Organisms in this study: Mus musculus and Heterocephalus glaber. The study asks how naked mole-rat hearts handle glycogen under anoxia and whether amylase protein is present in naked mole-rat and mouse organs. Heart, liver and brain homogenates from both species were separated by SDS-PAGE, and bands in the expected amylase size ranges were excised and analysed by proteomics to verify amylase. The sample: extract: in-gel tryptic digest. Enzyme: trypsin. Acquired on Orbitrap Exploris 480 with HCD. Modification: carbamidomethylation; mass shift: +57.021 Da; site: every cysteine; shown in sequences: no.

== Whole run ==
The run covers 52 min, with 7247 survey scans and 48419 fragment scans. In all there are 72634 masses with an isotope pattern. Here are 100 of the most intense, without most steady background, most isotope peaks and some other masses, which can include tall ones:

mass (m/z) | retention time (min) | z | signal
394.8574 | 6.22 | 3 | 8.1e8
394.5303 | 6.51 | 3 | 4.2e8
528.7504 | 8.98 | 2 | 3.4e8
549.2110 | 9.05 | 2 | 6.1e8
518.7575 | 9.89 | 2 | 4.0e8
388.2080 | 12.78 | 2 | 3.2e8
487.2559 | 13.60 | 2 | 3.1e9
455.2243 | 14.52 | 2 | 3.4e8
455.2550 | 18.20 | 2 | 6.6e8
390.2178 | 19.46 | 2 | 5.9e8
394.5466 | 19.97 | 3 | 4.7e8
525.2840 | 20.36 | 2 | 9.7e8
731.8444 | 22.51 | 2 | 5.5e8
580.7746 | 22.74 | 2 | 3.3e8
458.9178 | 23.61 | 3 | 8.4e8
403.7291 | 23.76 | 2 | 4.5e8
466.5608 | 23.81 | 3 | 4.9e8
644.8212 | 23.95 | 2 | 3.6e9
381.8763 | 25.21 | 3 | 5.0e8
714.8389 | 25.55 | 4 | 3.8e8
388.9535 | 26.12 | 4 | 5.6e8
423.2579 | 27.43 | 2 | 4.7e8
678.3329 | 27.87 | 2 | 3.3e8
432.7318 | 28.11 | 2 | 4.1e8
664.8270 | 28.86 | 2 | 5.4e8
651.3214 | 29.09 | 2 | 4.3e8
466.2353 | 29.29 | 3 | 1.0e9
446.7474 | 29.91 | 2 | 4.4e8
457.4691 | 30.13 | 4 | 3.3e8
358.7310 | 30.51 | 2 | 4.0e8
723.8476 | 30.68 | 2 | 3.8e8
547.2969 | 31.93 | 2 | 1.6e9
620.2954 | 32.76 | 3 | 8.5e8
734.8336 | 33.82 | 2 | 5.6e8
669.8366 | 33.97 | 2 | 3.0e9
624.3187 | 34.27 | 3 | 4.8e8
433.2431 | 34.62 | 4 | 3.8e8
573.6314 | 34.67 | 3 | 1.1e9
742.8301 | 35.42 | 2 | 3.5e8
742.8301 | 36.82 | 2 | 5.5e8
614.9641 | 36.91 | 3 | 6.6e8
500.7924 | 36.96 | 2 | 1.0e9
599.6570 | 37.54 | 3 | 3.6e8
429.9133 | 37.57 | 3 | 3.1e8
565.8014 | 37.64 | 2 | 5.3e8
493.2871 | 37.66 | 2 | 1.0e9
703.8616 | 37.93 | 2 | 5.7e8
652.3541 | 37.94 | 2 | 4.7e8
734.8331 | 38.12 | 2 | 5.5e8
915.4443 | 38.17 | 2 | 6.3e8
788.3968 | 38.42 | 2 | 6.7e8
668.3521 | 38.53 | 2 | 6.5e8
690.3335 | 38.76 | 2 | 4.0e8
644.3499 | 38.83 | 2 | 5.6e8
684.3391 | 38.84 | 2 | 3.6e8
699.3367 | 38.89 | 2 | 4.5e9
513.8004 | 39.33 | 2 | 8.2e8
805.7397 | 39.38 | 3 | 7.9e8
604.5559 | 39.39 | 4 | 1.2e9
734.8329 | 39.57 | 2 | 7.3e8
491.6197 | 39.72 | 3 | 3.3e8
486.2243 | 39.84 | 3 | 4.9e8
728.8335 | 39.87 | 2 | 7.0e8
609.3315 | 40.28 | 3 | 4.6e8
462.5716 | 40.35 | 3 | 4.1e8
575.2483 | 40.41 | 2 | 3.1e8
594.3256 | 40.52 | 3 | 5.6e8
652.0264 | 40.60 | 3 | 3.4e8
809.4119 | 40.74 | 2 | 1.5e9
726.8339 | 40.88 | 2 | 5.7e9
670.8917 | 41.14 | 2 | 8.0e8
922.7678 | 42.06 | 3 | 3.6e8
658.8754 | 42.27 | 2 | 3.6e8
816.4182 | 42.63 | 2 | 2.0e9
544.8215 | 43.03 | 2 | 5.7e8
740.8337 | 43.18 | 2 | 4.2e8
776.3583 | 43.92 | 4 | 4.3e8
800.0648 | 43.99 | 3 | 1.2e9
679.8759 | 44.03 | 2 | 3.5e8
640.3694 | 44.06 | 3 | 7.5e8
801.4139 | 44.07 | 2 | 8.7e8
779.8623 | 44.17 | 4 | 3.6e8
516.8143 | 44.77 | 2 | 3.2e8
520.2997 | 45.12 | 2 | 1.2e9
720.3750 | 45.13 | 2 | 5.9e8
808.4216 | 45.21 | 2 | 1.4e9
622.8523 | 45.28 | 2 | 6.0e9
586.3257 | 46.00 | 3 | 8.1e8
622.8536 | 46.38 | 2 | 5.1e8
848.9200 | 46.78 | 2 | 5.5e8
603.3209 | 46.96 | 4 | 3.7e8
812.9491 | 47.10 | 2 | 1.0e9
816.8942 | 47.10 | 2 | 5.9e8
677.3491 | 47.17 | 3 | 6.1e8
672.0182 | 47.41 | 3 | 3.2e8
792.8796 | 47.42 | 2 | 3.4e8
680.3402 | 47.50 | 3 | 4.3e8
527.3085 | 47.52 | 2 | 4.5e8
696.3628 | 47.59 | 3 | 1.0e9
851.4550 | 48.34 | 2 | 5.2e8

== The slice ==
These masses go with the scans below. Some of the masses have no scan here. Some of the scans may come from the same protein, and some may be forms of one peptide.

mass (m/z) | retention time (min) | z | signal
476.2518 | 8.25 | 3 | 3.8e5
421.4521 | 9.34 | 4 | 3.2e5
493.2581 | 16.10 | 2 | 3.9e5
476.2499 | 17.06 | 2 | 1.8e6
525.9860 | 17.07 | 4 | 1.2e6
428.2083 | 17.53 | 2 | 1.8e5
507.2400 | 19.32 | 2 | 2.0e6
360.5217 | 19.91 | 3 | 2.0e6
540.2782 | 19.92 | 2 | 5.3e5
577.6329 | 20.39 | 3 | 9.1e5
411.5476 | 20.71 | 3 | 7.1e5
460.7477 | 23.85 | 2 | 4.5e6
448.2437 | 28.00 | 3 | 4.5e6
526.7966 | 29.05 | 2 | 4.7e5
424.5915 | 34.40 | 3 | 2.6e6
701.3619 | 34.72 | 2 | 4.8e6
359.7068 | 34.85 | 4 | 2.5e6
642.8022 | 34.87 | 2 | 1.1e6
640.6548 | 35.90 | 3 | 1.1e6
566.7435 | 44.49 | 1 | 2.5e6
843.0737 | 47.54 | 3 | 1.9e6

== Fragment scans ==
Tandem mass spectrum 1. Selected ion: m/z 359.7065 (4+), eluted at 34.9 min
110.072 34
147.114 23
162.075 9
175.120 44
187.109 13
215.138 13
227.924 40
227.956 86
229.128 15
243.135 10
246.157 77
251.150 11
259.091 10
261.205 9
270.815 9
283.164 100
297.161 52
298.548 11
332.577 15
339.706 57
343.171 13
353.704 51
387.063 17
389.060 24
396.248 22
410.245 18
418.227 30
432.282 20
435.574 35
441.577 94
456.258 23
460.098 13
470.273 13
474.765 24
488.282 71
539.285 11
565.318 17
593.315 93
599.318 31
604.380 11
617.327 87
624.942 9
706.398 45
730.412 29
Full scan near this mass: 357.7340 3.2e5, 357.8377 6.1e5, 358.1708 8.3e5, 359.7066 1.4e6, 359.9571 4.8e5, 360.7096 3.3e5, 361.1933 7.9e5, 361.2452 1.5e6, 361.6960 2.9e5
Candidate sequences:
* LADRIHLEELAR [0.98]
Source protein: Xaa-Pro dipeptidase (Pepd, Q11136, Mus musculus)
Labelled peaks: 110.07 = imm(H), 175.12 = y1, 215.14 = int(LE-CO), 229.13 = y2-NH3, 243.14 = int(LE), 246.16 = y2, 251.15 = int(IH), 259.09 = int(EE), 343.17 = int(ADR), 353.70 = b6 2+, 410.25 = b7 2+, 441.58 = y11 3+, 456.26 = b4, 470.27 = y4-H2O, 474.77 = b8 2+, 488.28 = y4, 539.29 = b9 2+, 599.32 = y5-H2O, 617.33 = y5, 706.40 = b6, 730.41 = y6

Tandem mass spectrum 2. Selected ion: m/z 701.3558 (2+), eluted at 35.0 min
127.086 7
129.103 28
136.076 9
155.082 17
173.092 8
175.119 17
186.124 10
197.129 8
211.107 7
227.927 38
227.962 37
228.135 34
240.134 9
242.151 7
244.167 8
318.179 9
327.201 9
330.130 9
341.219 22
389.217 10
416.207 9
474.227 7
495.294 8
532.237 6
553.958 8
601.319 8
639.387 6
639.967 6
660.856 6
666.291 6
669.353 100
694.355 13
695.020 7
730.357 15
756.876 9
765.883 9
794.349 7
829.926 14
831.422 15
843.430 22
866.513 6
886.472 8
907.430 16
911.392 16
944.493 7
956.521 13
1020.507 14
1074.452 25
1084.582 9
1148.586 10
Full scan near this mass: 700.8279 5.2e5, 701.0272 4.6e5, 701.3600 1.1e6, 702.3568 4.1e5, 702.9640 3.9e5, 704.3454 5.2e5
Candidate sequences: no confident match
Some peaks fit a peptide that may have been co-isolated: GPVQLIQQSEM(ox)R, charge 2, m/z 701.36; its peaks: 155.08 = b2, 175.12 = y1, 495.29 = b5, 666.29 = y5, 794.35 = y6, 907.43 = y7, 1020.51 = y8

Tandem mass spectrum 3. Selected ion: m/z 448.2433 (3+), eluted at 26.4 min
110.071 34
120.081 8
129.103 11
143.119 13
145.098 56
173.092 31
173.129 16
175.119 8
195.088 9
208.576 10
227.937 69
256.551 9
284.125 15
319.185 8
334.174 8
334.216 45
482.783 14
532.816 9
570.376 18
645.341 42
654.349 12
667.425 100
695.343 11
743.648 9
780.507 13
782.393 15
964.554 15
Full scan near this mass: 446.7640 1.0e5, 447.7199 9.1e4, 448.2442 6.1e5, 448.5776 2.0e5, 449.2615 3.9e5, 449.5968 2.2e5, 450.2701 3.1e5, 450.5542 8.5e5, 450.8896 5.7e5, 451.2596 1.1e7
Candidate sequences: no peptide assigned

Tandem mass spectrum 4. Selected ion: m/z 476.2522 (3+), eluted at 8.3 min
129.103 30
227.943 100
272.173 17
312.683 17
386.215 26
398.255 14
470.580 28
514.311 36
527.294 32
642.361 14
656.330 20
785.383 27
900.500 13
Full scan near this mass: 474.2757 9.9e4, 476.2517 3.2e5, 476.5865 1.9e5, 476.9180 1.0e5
Candidate sequences:
* RLQEEEQKNPR [0.99]
Source protein: Vang-like protein 2 (Vangl2, Q91ZD4, Mus musculus)
Labelled peaks: 272.17 = y2, 386.22 = y3, 398.26 = b3, 470.58 = p-NH3 3+, 514.31 = y4, 527.29 = b4, 642.36 = y5, 656.33 = b5, 785.38 = b6

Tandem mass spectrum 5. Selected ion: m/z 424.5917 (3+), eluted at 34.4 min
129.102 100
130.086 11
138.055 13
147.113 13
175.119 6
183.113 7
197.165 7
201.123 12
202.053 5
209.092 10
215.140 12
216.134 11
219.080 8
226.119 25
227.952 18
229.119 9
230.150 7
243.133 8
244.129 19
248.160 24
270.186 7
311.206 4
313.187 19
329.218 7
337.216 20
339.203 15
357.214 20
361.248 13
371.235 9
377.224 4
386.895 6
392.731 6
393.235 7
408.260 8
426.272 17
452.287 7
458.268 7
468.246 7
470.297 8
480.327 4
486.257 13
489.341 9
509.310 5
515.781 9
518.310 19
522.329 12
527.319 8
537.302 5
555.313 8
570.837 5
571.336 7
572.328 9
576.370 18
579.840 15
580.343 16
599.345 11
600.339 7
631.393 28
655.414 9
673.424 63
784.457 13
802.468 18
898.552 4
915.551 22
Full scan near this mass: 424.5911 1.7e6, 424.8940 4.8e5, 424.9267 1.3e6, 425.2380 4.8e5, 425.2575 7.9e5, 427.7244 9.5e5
Candidate sequences:
* KIVEEPKSLTK [0.98]
Source protein: FAST kinase domain-containing protein 2, mitochondrial (Fastkd2, A0AAX6QYV9, Heterocephalus glaber)
Labelled peaks: 129.10 = y1-H2O, 130.09 = y1-NH3, 147.11 = y1, 230.15 = y2-H2O, 248.16 = y2, 311.21 = int(KSL-H2O), 313.19 = int(PKS), 329.22 = int(KSL), 337.22 = y6 2+, 361.25 = y3, 392.73 = y7-H2O 2+, 426.27 = int(PKSL), 452.29 = b4-H2O, 470.30 = b4, 527.32 = int(PKSLT), 576.37 = y5, 599.35 = b5, 655.41 = y6-H2O, 673.42 = y6, 784.46 = y7-H2O, 802.47 = y7

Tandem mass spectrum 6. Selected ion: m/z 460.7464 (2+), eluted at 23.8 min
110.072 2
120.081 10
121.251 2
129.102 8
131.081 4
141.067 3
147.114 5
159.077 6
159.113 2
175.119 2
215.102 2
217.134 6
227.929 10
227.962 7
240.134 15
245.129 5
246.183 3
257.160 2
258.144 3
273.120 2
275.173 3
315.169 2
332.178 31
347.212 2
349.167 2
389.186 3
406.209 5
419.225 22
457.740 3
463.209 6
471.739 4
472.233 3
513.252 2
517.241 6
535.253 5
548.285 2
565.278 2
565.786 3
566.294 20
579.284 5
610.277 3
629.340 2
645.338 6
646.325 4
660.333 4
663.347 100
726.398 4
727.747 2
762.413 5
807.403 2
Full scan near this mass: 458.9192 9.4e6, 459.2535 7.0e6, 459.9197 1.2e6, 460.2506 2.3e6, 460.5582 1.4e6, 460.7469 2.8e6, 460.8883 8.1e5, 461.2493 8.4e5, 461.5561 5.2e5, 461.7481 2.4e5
Candidate sequences:
* ASVPFSGQK [0.99]
Source protein: Xaa-Pro dipeptidase (Pepd, Q11136, Mus musculus)
Labelled peaks: 120.08 = imm(F), 129.10 = y1-H2O, 131.08 = a2, 141.07 = b2-H2O, 147.11 = y1, 159.08 = b2, 217.13 = int(PF-CO), 240.13 = b3-H2O, 245.13 = int(PF), 257.16 = y2-H2O, 258.14 = b3, 273.12 = int(SGQ), 275.17 = y2, 315.17 = y3-NH3, 332.18 = y6 2+, 389.19 = int(PFSG), 419.23 = y4, 517.24 = int(PFSGQ), 548.29 = y5-H2O, 566.29 = y5, 645.34 = y6-H2O, 646.33 = b7, 663.35 = y6, 762.41 = y7

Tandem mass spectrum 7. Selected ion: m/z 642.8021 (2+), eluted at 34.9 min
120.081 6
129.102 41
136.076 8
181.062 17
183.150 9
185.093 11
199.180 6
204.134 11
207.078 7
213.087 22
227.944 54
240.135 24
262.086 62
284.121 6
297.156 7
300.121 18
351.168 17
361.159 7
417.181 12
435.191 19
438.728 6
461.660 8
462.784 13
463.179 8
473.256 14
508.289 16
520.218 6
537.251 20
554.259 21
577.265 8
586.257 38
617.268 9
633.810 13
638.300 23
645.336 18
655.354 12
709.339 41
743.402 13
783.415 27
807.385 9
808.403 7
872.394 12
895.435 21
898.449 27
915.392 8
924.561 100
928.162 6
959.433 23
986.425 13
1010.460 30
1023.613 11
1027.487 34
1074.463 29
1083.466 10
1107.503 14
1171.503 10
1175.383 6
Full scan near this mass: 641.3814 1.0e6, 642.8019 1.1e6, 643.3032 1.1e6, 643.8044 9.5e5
Candidate sequences:
* LPDSYATWM(ox)GK [0.99]
Source protein: Xaa-Pro dipeptidase (Pepd, Q11136, Mus musculus)
Labelled peaks: 129.10 = y1-H2O, 136.08 = imm(Y), 183.15 = a2, 204.13 = y2, 300.12 = int(PDS), 351.17 = y3, 520.22 = y4-NH3, 537.25 = y4, 554.26 = y10-CH4SO 2+, 586.26 = y10 2+, 638.30 = y5, 645.34 = y6-CH4SO, 709.34 = y6, 808.40 = y7-CH4SO, 872.39 = y7, 895.44 = y8-CH4SO, 959.43 = y8, 1010.46 = y9-CH4SO, 1074.46 = y9, 1171.50 = y10

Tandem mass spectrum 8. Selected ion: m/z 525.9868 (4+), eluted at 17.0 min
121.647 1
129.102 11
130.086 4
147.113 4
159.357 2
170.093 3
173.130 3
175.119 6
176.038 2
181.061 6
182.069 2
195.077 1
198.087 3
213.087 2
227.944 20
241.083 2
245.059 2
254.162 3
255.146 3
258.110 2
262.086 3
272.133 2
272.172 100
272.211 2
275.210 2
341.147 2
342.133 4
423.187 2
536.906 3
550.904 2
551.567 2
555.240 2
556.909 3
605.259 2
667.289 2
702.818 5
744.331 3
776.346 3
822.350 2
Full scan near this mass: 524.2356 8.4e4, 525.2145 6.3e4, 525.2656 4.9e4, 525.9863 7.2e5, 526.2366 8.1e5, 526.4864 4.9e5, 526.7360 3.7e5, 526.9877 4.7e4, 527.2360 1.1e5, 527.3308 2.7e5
Candidate sequences: unassigned

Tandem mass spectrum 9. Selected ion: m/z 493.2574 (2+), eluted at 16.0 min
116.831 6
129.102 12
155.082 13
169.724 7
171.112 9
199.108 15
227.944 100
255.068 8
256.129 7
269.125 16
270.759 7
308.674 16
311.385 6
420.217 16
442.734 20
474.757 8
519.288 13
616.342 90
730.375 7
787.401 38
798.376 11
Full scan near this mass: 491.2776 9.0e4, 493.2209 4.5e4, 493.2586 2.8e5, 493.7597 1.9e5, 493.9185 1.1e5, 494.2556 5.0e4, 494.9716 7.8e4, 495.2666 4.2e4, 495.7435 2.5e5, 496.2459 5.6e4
Candidate sequences:
* TPGNPVSSAR [0.99]
Source protein: CLIP-associating protein 2 (Clasp2, Q8BRT1, Mus musculus)
Labelled peaks: 155.08 = int(PG), 171.11 = a2, 199.11 = b2, 256.13 = b3, 269.13 = int(PGN), 308.67 = y6 2+, 420.22 = y4, 442.73 = y9 2+, 519.29 = y5, 616.34 = y6, 730.38 = y7, 787.40 = y8

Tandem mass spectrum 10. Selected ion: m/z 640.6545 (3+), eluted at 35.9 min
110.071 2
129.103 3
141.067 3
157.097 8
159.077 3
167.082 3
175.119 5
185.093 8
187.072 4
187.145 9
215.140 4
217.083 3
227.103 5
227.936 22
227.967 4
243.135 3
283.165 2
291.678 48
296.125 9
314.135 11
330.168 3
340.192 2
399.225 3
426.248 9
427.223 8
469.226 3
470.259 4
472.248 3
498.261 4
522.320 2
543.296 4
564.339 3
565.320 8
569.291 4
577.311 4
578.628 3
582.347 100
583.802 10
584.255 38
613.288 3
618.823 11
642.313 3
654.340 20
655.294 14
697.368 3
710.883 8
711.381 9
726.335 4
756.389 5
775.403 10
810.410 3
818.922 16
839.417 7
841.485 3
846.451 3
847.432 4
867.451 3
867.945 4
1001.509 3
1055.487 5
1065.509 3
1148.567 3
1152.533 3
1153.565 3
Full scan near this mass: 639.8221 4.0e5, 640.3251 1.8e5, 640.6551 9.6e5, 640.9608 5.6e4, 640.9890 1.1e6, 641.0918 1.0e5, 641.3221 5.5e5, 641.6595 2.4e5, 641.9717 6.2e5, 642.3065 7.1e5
Candidate sequences:
* ADPSELAAPELEDPPRGR [0.99]
Source protein: Calcium uptake protein 3, mitochondrial (Micu3, Q9CTY5, Mus musculus)
Labelled peaks: 157.10 = int(PS-CO), 159.08 = a2, 167.08 = int(PS-H2O), 175.12 = y1, 185.09 = int(PS), 187.07 = b2, 215.14 = int(EL-CO), 217.08 = int(SE), 227.10 = int(PE), 243.14 = int(EL), 283.17 = y5-NH3 2+, 291.68 = y5 2+, 296.13 = int(PSE-H2O), 314.14 = int(PSE), 330.17 = int(SEL), 340.19 = y6-H2O 2+, 427.22 = int(PSEL), 470.26 = y8 2+, 498.26 = int(PSELA), 565.32 = y5-NH3, 569.29 = int(PSELAA), 582.35 = y5, 584.26 = int(PELED), 613.29 = b6, 618.82 = y11 2+, 654.34 = y12 2+, 697.37 = y6, 710.88 = y13 2+, 711.38 = y13 2+ M+1, 775.40 = y14 2+, 810.41 = y15-NH3 2+, 818.92 = y15 2+, 867.45 = y16 2+, 867.95 = y16 2+ M+1, 1148.57 = y10-NH3

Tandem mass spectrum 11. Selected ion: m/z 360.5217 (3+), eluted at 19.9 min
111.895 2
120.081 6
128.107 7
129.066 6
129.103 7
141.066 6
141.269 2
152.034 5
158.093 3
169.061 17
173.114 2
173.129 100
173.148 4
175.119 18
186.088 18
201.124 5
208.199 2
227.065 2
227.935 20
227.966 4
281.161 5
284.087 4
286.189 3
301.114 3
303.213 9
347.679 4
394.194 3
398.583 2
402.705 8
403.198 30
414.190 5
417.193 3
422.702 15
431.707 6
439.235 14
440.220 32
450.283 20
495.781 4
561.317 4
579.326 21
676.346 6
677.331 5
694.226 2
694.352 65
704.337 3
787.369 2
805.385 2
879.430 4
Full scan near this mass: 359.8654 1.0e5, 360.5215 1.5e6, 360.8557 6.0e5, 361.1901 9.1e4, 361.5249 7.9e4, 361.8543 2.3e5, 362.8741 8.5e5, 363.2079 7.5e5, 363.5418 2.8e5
Candidate sequences:
* SIGQDEFKR [0.99]
Source protein: Calcium uptake protein 3, mitochondrial (Micu3, Q9CTY5, Mus musculus)
Labelled peaks: 120.08 = imm(F), 158.09 = y1-NH3, 173.13 = a2, 175.12 = y1, 186.09 = int(GQ), 201.12 = b2, 281.16 = y4-H2O 2+, 286.19 = y2-NH3, 301.11 = int(GQD), 303.21 = y2, 347.68 = y5 2+, 402.71 = y6-H2O 2+, 403.20 = y6-NH3 2+, 431.71 = y7-NH3 2+, 440.22 = y7 2+, 450.28 = y3, 561.32 = y4-H2O, 579.33 = y4, 676.35 = y5-H2O, 677.33 = y5-NH3, 694.35 = y5, 805.39 = y6-NH3, 879.43 = y7

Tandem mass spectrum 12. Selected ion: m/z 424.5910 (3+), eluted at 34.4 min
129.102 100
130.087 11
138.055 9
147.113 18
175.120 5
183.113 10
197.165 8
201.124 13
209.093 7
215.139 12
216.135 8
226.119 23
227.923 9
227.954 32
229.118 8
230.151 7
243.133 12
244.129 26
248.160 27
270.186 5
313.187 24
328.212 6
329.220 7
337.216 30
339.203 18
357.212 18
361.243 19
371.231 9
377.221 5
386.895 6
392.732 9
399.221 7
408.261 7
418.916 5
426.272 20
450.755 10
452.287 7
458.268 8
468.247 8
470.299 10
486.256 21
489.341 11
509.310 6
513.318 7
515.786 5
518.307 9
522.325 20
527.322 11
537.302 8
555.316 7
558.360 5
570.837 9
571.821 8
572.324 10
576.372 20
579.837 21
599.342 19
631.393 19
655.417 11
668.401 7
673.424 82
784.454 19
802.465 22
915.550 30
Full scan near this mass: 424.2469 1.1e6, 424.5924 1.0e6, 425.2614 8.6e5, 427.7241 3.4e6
The same precursor as scan 5 and at about the same time. Recurring here: scan 5's b5, y1, y2, y3, y5, y6, y6 2+ and y7.
Candidate sequences:
* KIVEEPKSLTK [0.98]
Source protein: FAST kinase domain-containing protein 2, mitochondrial (Fastkd2, A0AAX6QYV9, Heterocephalus glaber)
Labelled peaks: 129.10 = y1-H2O, 130.09 = y1-NH3, 147.11 = y1, 230.15 = y2-H2O, 248.16 = y2, 313.19 = int(PKS), 328.21 = y6-H2O 2+, 329.22 = int(KSL), 337.22 = y6 2+, 361.24 = y3, 392.73 = y7-H2O 2+, 418.92 = p-NH3 3+, 426.27 = int(PKSL), 452.29 = b4-H2O, 470.30 = b4, 515.79 = y9 2+, 527.32 = int(PKSLT), 558.36 = y5-H2O, 576.37 = y5, 599.34 = b5, 655.42 = y6-H2O, 673.42 = y6, 784.45 = y7-H2O, 802.47 = y7

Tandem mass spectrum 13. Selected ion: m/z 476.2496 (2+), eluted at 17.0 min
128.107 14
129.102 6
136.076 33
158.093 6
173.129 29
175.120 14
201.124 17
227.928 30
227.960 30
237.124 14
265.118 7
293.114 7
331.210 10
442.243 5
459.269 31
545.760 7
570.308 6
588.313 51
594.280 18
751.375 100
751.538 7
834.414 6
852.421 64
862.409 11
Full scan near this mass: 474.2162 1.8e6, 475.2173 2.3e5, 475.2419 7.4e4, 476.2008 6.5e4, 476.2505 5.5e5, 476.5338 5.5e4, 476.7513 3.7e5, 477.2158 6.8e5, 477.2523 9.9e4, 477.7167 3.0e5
Candidate sequences:
* VTYEQGVR [0.99]
Source protein: RNA-binding protein Nova-2 (Nova2, A0A1W2P872, Mus musculus)
Labelled peaks: 136.08 = imm(Y), 158.09 = y1-NH3, 173.13 = a2, 175.12 = y1, 201.12 = b2, 237.12 = int(TY-CO), 265.12 = int(TY), 293.11 = int(YE), 331.21 = y3, 442.24 = y4-NH3, 459.27 = y4, 588.31 = y5, 751.38 = y6, 834.41 = y7-H2O, 852.42 = y7

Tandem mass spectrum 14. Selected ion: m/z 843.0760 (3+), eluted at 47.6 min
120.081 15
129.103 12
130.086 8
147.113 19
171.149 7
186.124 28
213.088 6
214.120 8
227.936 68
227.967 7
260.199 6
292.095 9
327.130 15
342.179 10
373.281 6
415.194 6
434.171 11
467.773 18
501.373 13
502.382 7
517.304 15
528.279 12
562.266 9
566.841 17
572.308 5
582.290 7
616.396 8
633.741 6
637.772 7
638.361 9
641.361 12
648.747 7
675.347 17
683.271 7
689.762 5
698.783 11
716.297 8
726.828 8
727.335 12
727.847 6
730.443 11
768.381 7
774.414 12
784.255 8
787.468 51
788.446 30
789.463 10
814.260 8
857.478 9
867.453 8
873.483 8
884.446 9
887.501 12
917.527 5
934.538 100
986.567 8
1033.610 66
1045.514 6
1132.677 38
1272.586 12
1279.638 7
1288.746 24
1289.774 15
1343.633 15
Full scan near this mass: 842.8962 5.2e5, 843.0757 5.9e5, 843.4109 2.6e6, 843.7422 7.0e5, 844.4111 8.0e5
Candidate sequences: unknown

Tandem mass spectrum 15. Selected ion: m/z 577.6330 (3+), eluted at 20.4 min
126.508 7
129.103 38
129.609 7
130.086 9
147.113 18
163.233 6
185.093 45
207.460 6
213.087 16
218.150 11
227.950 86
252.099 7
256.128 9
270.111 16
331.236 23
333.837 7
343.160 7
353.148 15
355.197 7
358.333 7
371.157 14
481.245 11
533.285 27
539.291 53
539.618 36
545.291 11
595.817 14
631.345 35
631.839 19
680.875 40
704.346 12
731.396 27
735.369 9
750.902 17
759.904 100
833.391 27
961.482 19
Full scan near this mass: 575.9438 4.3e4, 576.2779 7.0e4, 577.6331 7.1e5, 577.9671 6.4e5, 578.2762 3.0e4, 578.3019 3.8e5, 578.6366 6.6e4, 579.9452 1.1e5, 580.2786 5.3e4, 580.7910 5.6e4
Candidate sequences:
* DPGTVATKKEEEDLAK [0.99]
Source protein: Signal transducing adapter molecule 1 (Stam, P70297, Mus musculus)
Labelled peaks: 129.10 = y1-H2O, 130.09 = y1-NH3, 147.11 = y1, 185.09 = a2, 213.09 = b2, 218.15 = y2, 252.10 = b3-H2O, 256.13 = int(PGT), 270.11 = b3, 331.24 = y3, 343.16 = a4, 353.15 = b4-H2O, 355.20 = int(PGTV), 371.16 = b4, 481.25 = y8 2+, 539.29 = y15 3+, 545.29 = y9 2+, 595.82 = y10 2+, 631.35 = y11 2+, 680.88 = y12 2+, 704.35 = y6, 731.40 = y13 2+, 750.90 = y14-H2O 2+, 759.90 = y14 2+, 833.39 = y7, 961.48 = y8

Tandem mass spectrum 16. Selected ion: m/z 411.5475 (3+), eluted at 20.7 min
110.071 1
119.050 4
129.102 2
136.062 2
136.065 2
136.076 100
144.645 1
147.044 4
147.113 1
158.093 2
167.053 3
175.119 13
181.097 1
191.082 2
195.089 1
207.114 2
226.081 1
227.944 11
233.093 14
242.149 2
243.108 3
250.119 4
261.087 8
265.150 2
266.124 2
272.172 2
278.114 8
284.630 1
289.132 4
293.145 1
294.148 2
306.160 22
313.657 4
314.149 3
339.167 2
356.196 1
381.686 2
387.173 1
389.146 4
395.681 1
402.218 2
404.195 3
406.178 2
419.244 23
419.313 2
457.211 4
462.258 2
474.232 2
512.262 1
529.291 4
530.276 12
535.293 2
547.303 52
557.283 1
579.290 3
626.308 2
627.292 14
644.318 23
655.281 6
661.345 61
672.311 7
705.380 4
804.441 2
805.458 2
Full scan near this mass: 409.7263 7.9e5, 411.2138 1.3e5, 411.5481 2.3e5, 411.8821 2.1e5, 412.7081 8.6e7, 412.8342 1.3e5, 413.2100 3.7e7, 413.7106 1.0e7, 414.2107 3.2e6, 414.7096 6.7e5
Candidate sequences: no peptide assigned

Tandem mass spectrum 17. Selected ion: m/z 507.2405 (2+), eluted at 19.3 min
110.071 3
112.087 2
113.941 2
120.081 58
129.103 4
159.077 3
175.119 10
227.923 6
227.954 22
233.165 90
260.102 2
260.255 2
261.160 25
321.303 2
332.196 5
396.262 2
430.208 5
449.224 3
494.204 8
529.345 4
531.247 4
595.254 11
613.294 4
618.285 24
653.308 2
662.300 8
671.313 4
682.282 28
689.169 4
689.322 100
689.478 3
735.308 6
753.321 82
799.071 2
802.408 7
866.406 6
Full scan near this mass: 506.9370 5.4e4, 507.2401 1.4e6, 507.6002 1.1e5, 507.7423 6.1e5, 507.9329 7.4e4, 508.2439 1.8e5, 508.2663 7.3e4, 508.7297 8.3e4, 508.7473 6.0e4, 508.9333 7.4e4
Candidate sequences:
* FIASTGM(ox)DR [0.50]
* FLASTGM(ox)DR [0.50]
Source protein: Pre-mRNA-processing factor 19 (Prpf19, Q99KP6, Mus musculus)
Labelled peaks, assuming the first: 112.09 = imm(R-NH3), 120.08 = imm(F), 159.08 = int(AS), 175.12 = y1, 233.17 = a2, 261.16 = b2, 332.20 = b3, 430.21 = y4-CH4SO, 494.20 = y4, 595.25 = y5, 618.29 = y6-CH4SO, 682.28 = y6, 689.32 = y7-CH4SO, 735.31 = y7-H2O, 753.32 = y7, 802.41 = y8-CH4SO, 866.41 = y8

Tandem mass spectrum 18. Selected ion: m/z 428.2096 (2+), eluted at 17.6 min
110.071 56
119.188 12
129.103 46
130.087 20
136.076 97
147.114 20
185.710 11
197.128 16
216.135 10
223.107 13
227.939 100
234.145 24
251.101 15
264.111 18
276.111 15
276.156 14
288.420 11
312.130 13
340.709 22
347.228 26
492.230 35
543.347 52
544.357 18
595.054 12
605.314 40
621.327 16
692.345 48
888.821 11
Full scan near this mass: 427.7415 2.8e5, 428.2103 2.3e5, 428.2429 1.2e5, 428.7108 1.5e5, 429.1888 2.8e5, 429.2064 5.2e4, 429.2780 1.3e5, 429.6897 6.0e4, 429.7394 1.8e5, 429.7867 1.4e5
Candidate sequences:
* YSISEEK [0.98]
Source protein: Calcium uptake protein 3, mitochondrial (Micu3, Q9CTY5, Mus musculus)
Labelled peaks: 129.10 = y1-H2O, 130.09 = y1-NH3, 136.08 = imm(Y), 147.11 = y1, 223.11 = a2, 251.10 = b2, 276.16 = y2, 492.23 = y4, 605.31 = y5, 692.35 = y6

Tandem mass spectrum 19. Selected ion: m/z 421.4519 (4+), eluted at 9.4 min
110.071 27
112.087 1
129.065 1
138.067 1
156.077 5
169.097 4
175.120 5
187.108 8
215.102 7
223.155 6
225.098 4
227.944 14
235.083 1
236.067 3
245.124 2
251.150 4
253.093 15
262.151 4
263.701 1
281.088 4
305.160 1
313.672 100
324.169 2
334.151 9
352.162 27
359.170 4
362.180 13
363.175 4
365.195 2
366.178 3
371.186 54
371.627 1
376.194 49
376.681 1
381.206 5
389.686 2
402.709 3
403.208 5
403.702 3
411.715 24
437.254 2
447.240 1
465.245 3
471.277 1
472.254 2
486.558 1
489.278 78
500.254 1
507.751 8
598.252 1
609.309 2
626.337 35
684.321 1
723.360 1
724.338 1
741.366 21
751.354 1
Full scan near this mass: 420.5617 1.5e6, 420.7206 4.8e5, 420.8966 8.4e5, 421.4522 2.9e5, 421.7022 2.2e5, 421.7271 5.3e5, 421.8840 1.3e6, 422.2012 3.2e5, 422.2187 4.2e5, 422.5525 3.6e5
Candidate sequences: no confident match

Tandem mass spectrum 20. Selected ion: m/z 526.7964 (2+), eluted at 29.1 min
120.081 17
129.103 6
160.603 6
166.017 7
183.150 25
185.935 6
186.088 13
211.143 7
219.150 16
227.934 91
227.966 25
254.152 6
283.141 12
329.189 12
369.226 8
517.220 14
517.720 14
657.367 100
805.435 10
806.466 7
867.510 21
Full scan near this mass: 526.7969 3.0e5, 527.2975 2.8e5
Candidate sequences:
* ANPLPGSLQR [0.65]
Source protein: CLIP-associating protein 2 (Clasp2, Q8BRT1, Mus musculus), if the peptide is right
Labelled peaks: 186.09 = b2, 283.14 = b3, 329.19 = y6 2+, 657.37 = y6, 867.51 = y8

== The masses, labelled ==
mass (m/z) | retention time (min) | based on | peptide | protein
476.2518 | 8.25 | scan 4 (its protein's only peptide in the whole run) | RLQEEEQKNPR | Vangl2 (rests on one peptide)
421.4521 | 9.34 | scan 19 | unlabelled | -
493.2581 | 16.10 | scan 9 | TPGNPVSSAR | Clasp2
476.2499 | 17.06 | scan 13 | VTYEQGVR | Nova2
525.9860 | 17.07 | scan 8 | unlabelled | -
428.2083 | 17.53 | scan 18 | YSISEEK | Micu3
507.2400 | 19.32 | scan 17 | FIASTGM(ox)DR (I or L uncertain) | Prpf19
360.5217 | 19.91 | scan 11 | SIGQDEFKR | Micu3
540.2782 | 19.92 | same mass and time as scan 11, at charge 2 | SIGQDEFKR | Micu3
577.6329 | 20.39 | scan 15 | DPGTVATKKEEEDLAK | Stam
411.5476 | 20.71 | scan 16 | unlabelled | -
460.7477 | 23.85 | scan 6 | ASVPFSGQK | Pepd
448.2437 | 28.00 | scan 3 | unlabelled | -
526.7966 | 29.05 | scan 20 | ANPLPGSLQR (uncertain) | Clasp2, if the peptide is right
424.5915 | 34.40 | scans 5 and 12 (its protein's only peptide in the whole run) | KIVEEPKSLTK | Fastkd2 (rests on one peptide)
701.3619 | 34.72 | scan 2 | unlabelled | -
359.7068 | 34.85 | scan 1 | LADRIHLEELAR | Pepd
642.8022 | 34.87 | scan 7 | LPDSYATWM(ox)GK | Pepd
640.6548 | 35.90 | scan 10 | ADPSELAAPELEDPPRGR | Micu3
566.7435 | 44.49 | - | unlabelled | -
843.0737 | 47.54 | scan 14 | unlabelled | -

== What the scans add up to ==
- Scans 1, 6 and 7: 3 peptides of Xaa-Pro dipeptidase (Pepd, Q11136, Mus musculus). These scans cover residues 100-110, 332-343 and 485-493 of its 493 residues.
- Scans 10, 11 and 18: 3 peptides of Calcium uptake protein 3, mitochondrial (Micu3, Q9CTY5, Mus musculus). These scans cover residues 90-107, 406-412 and 445-453 of its 523 residues.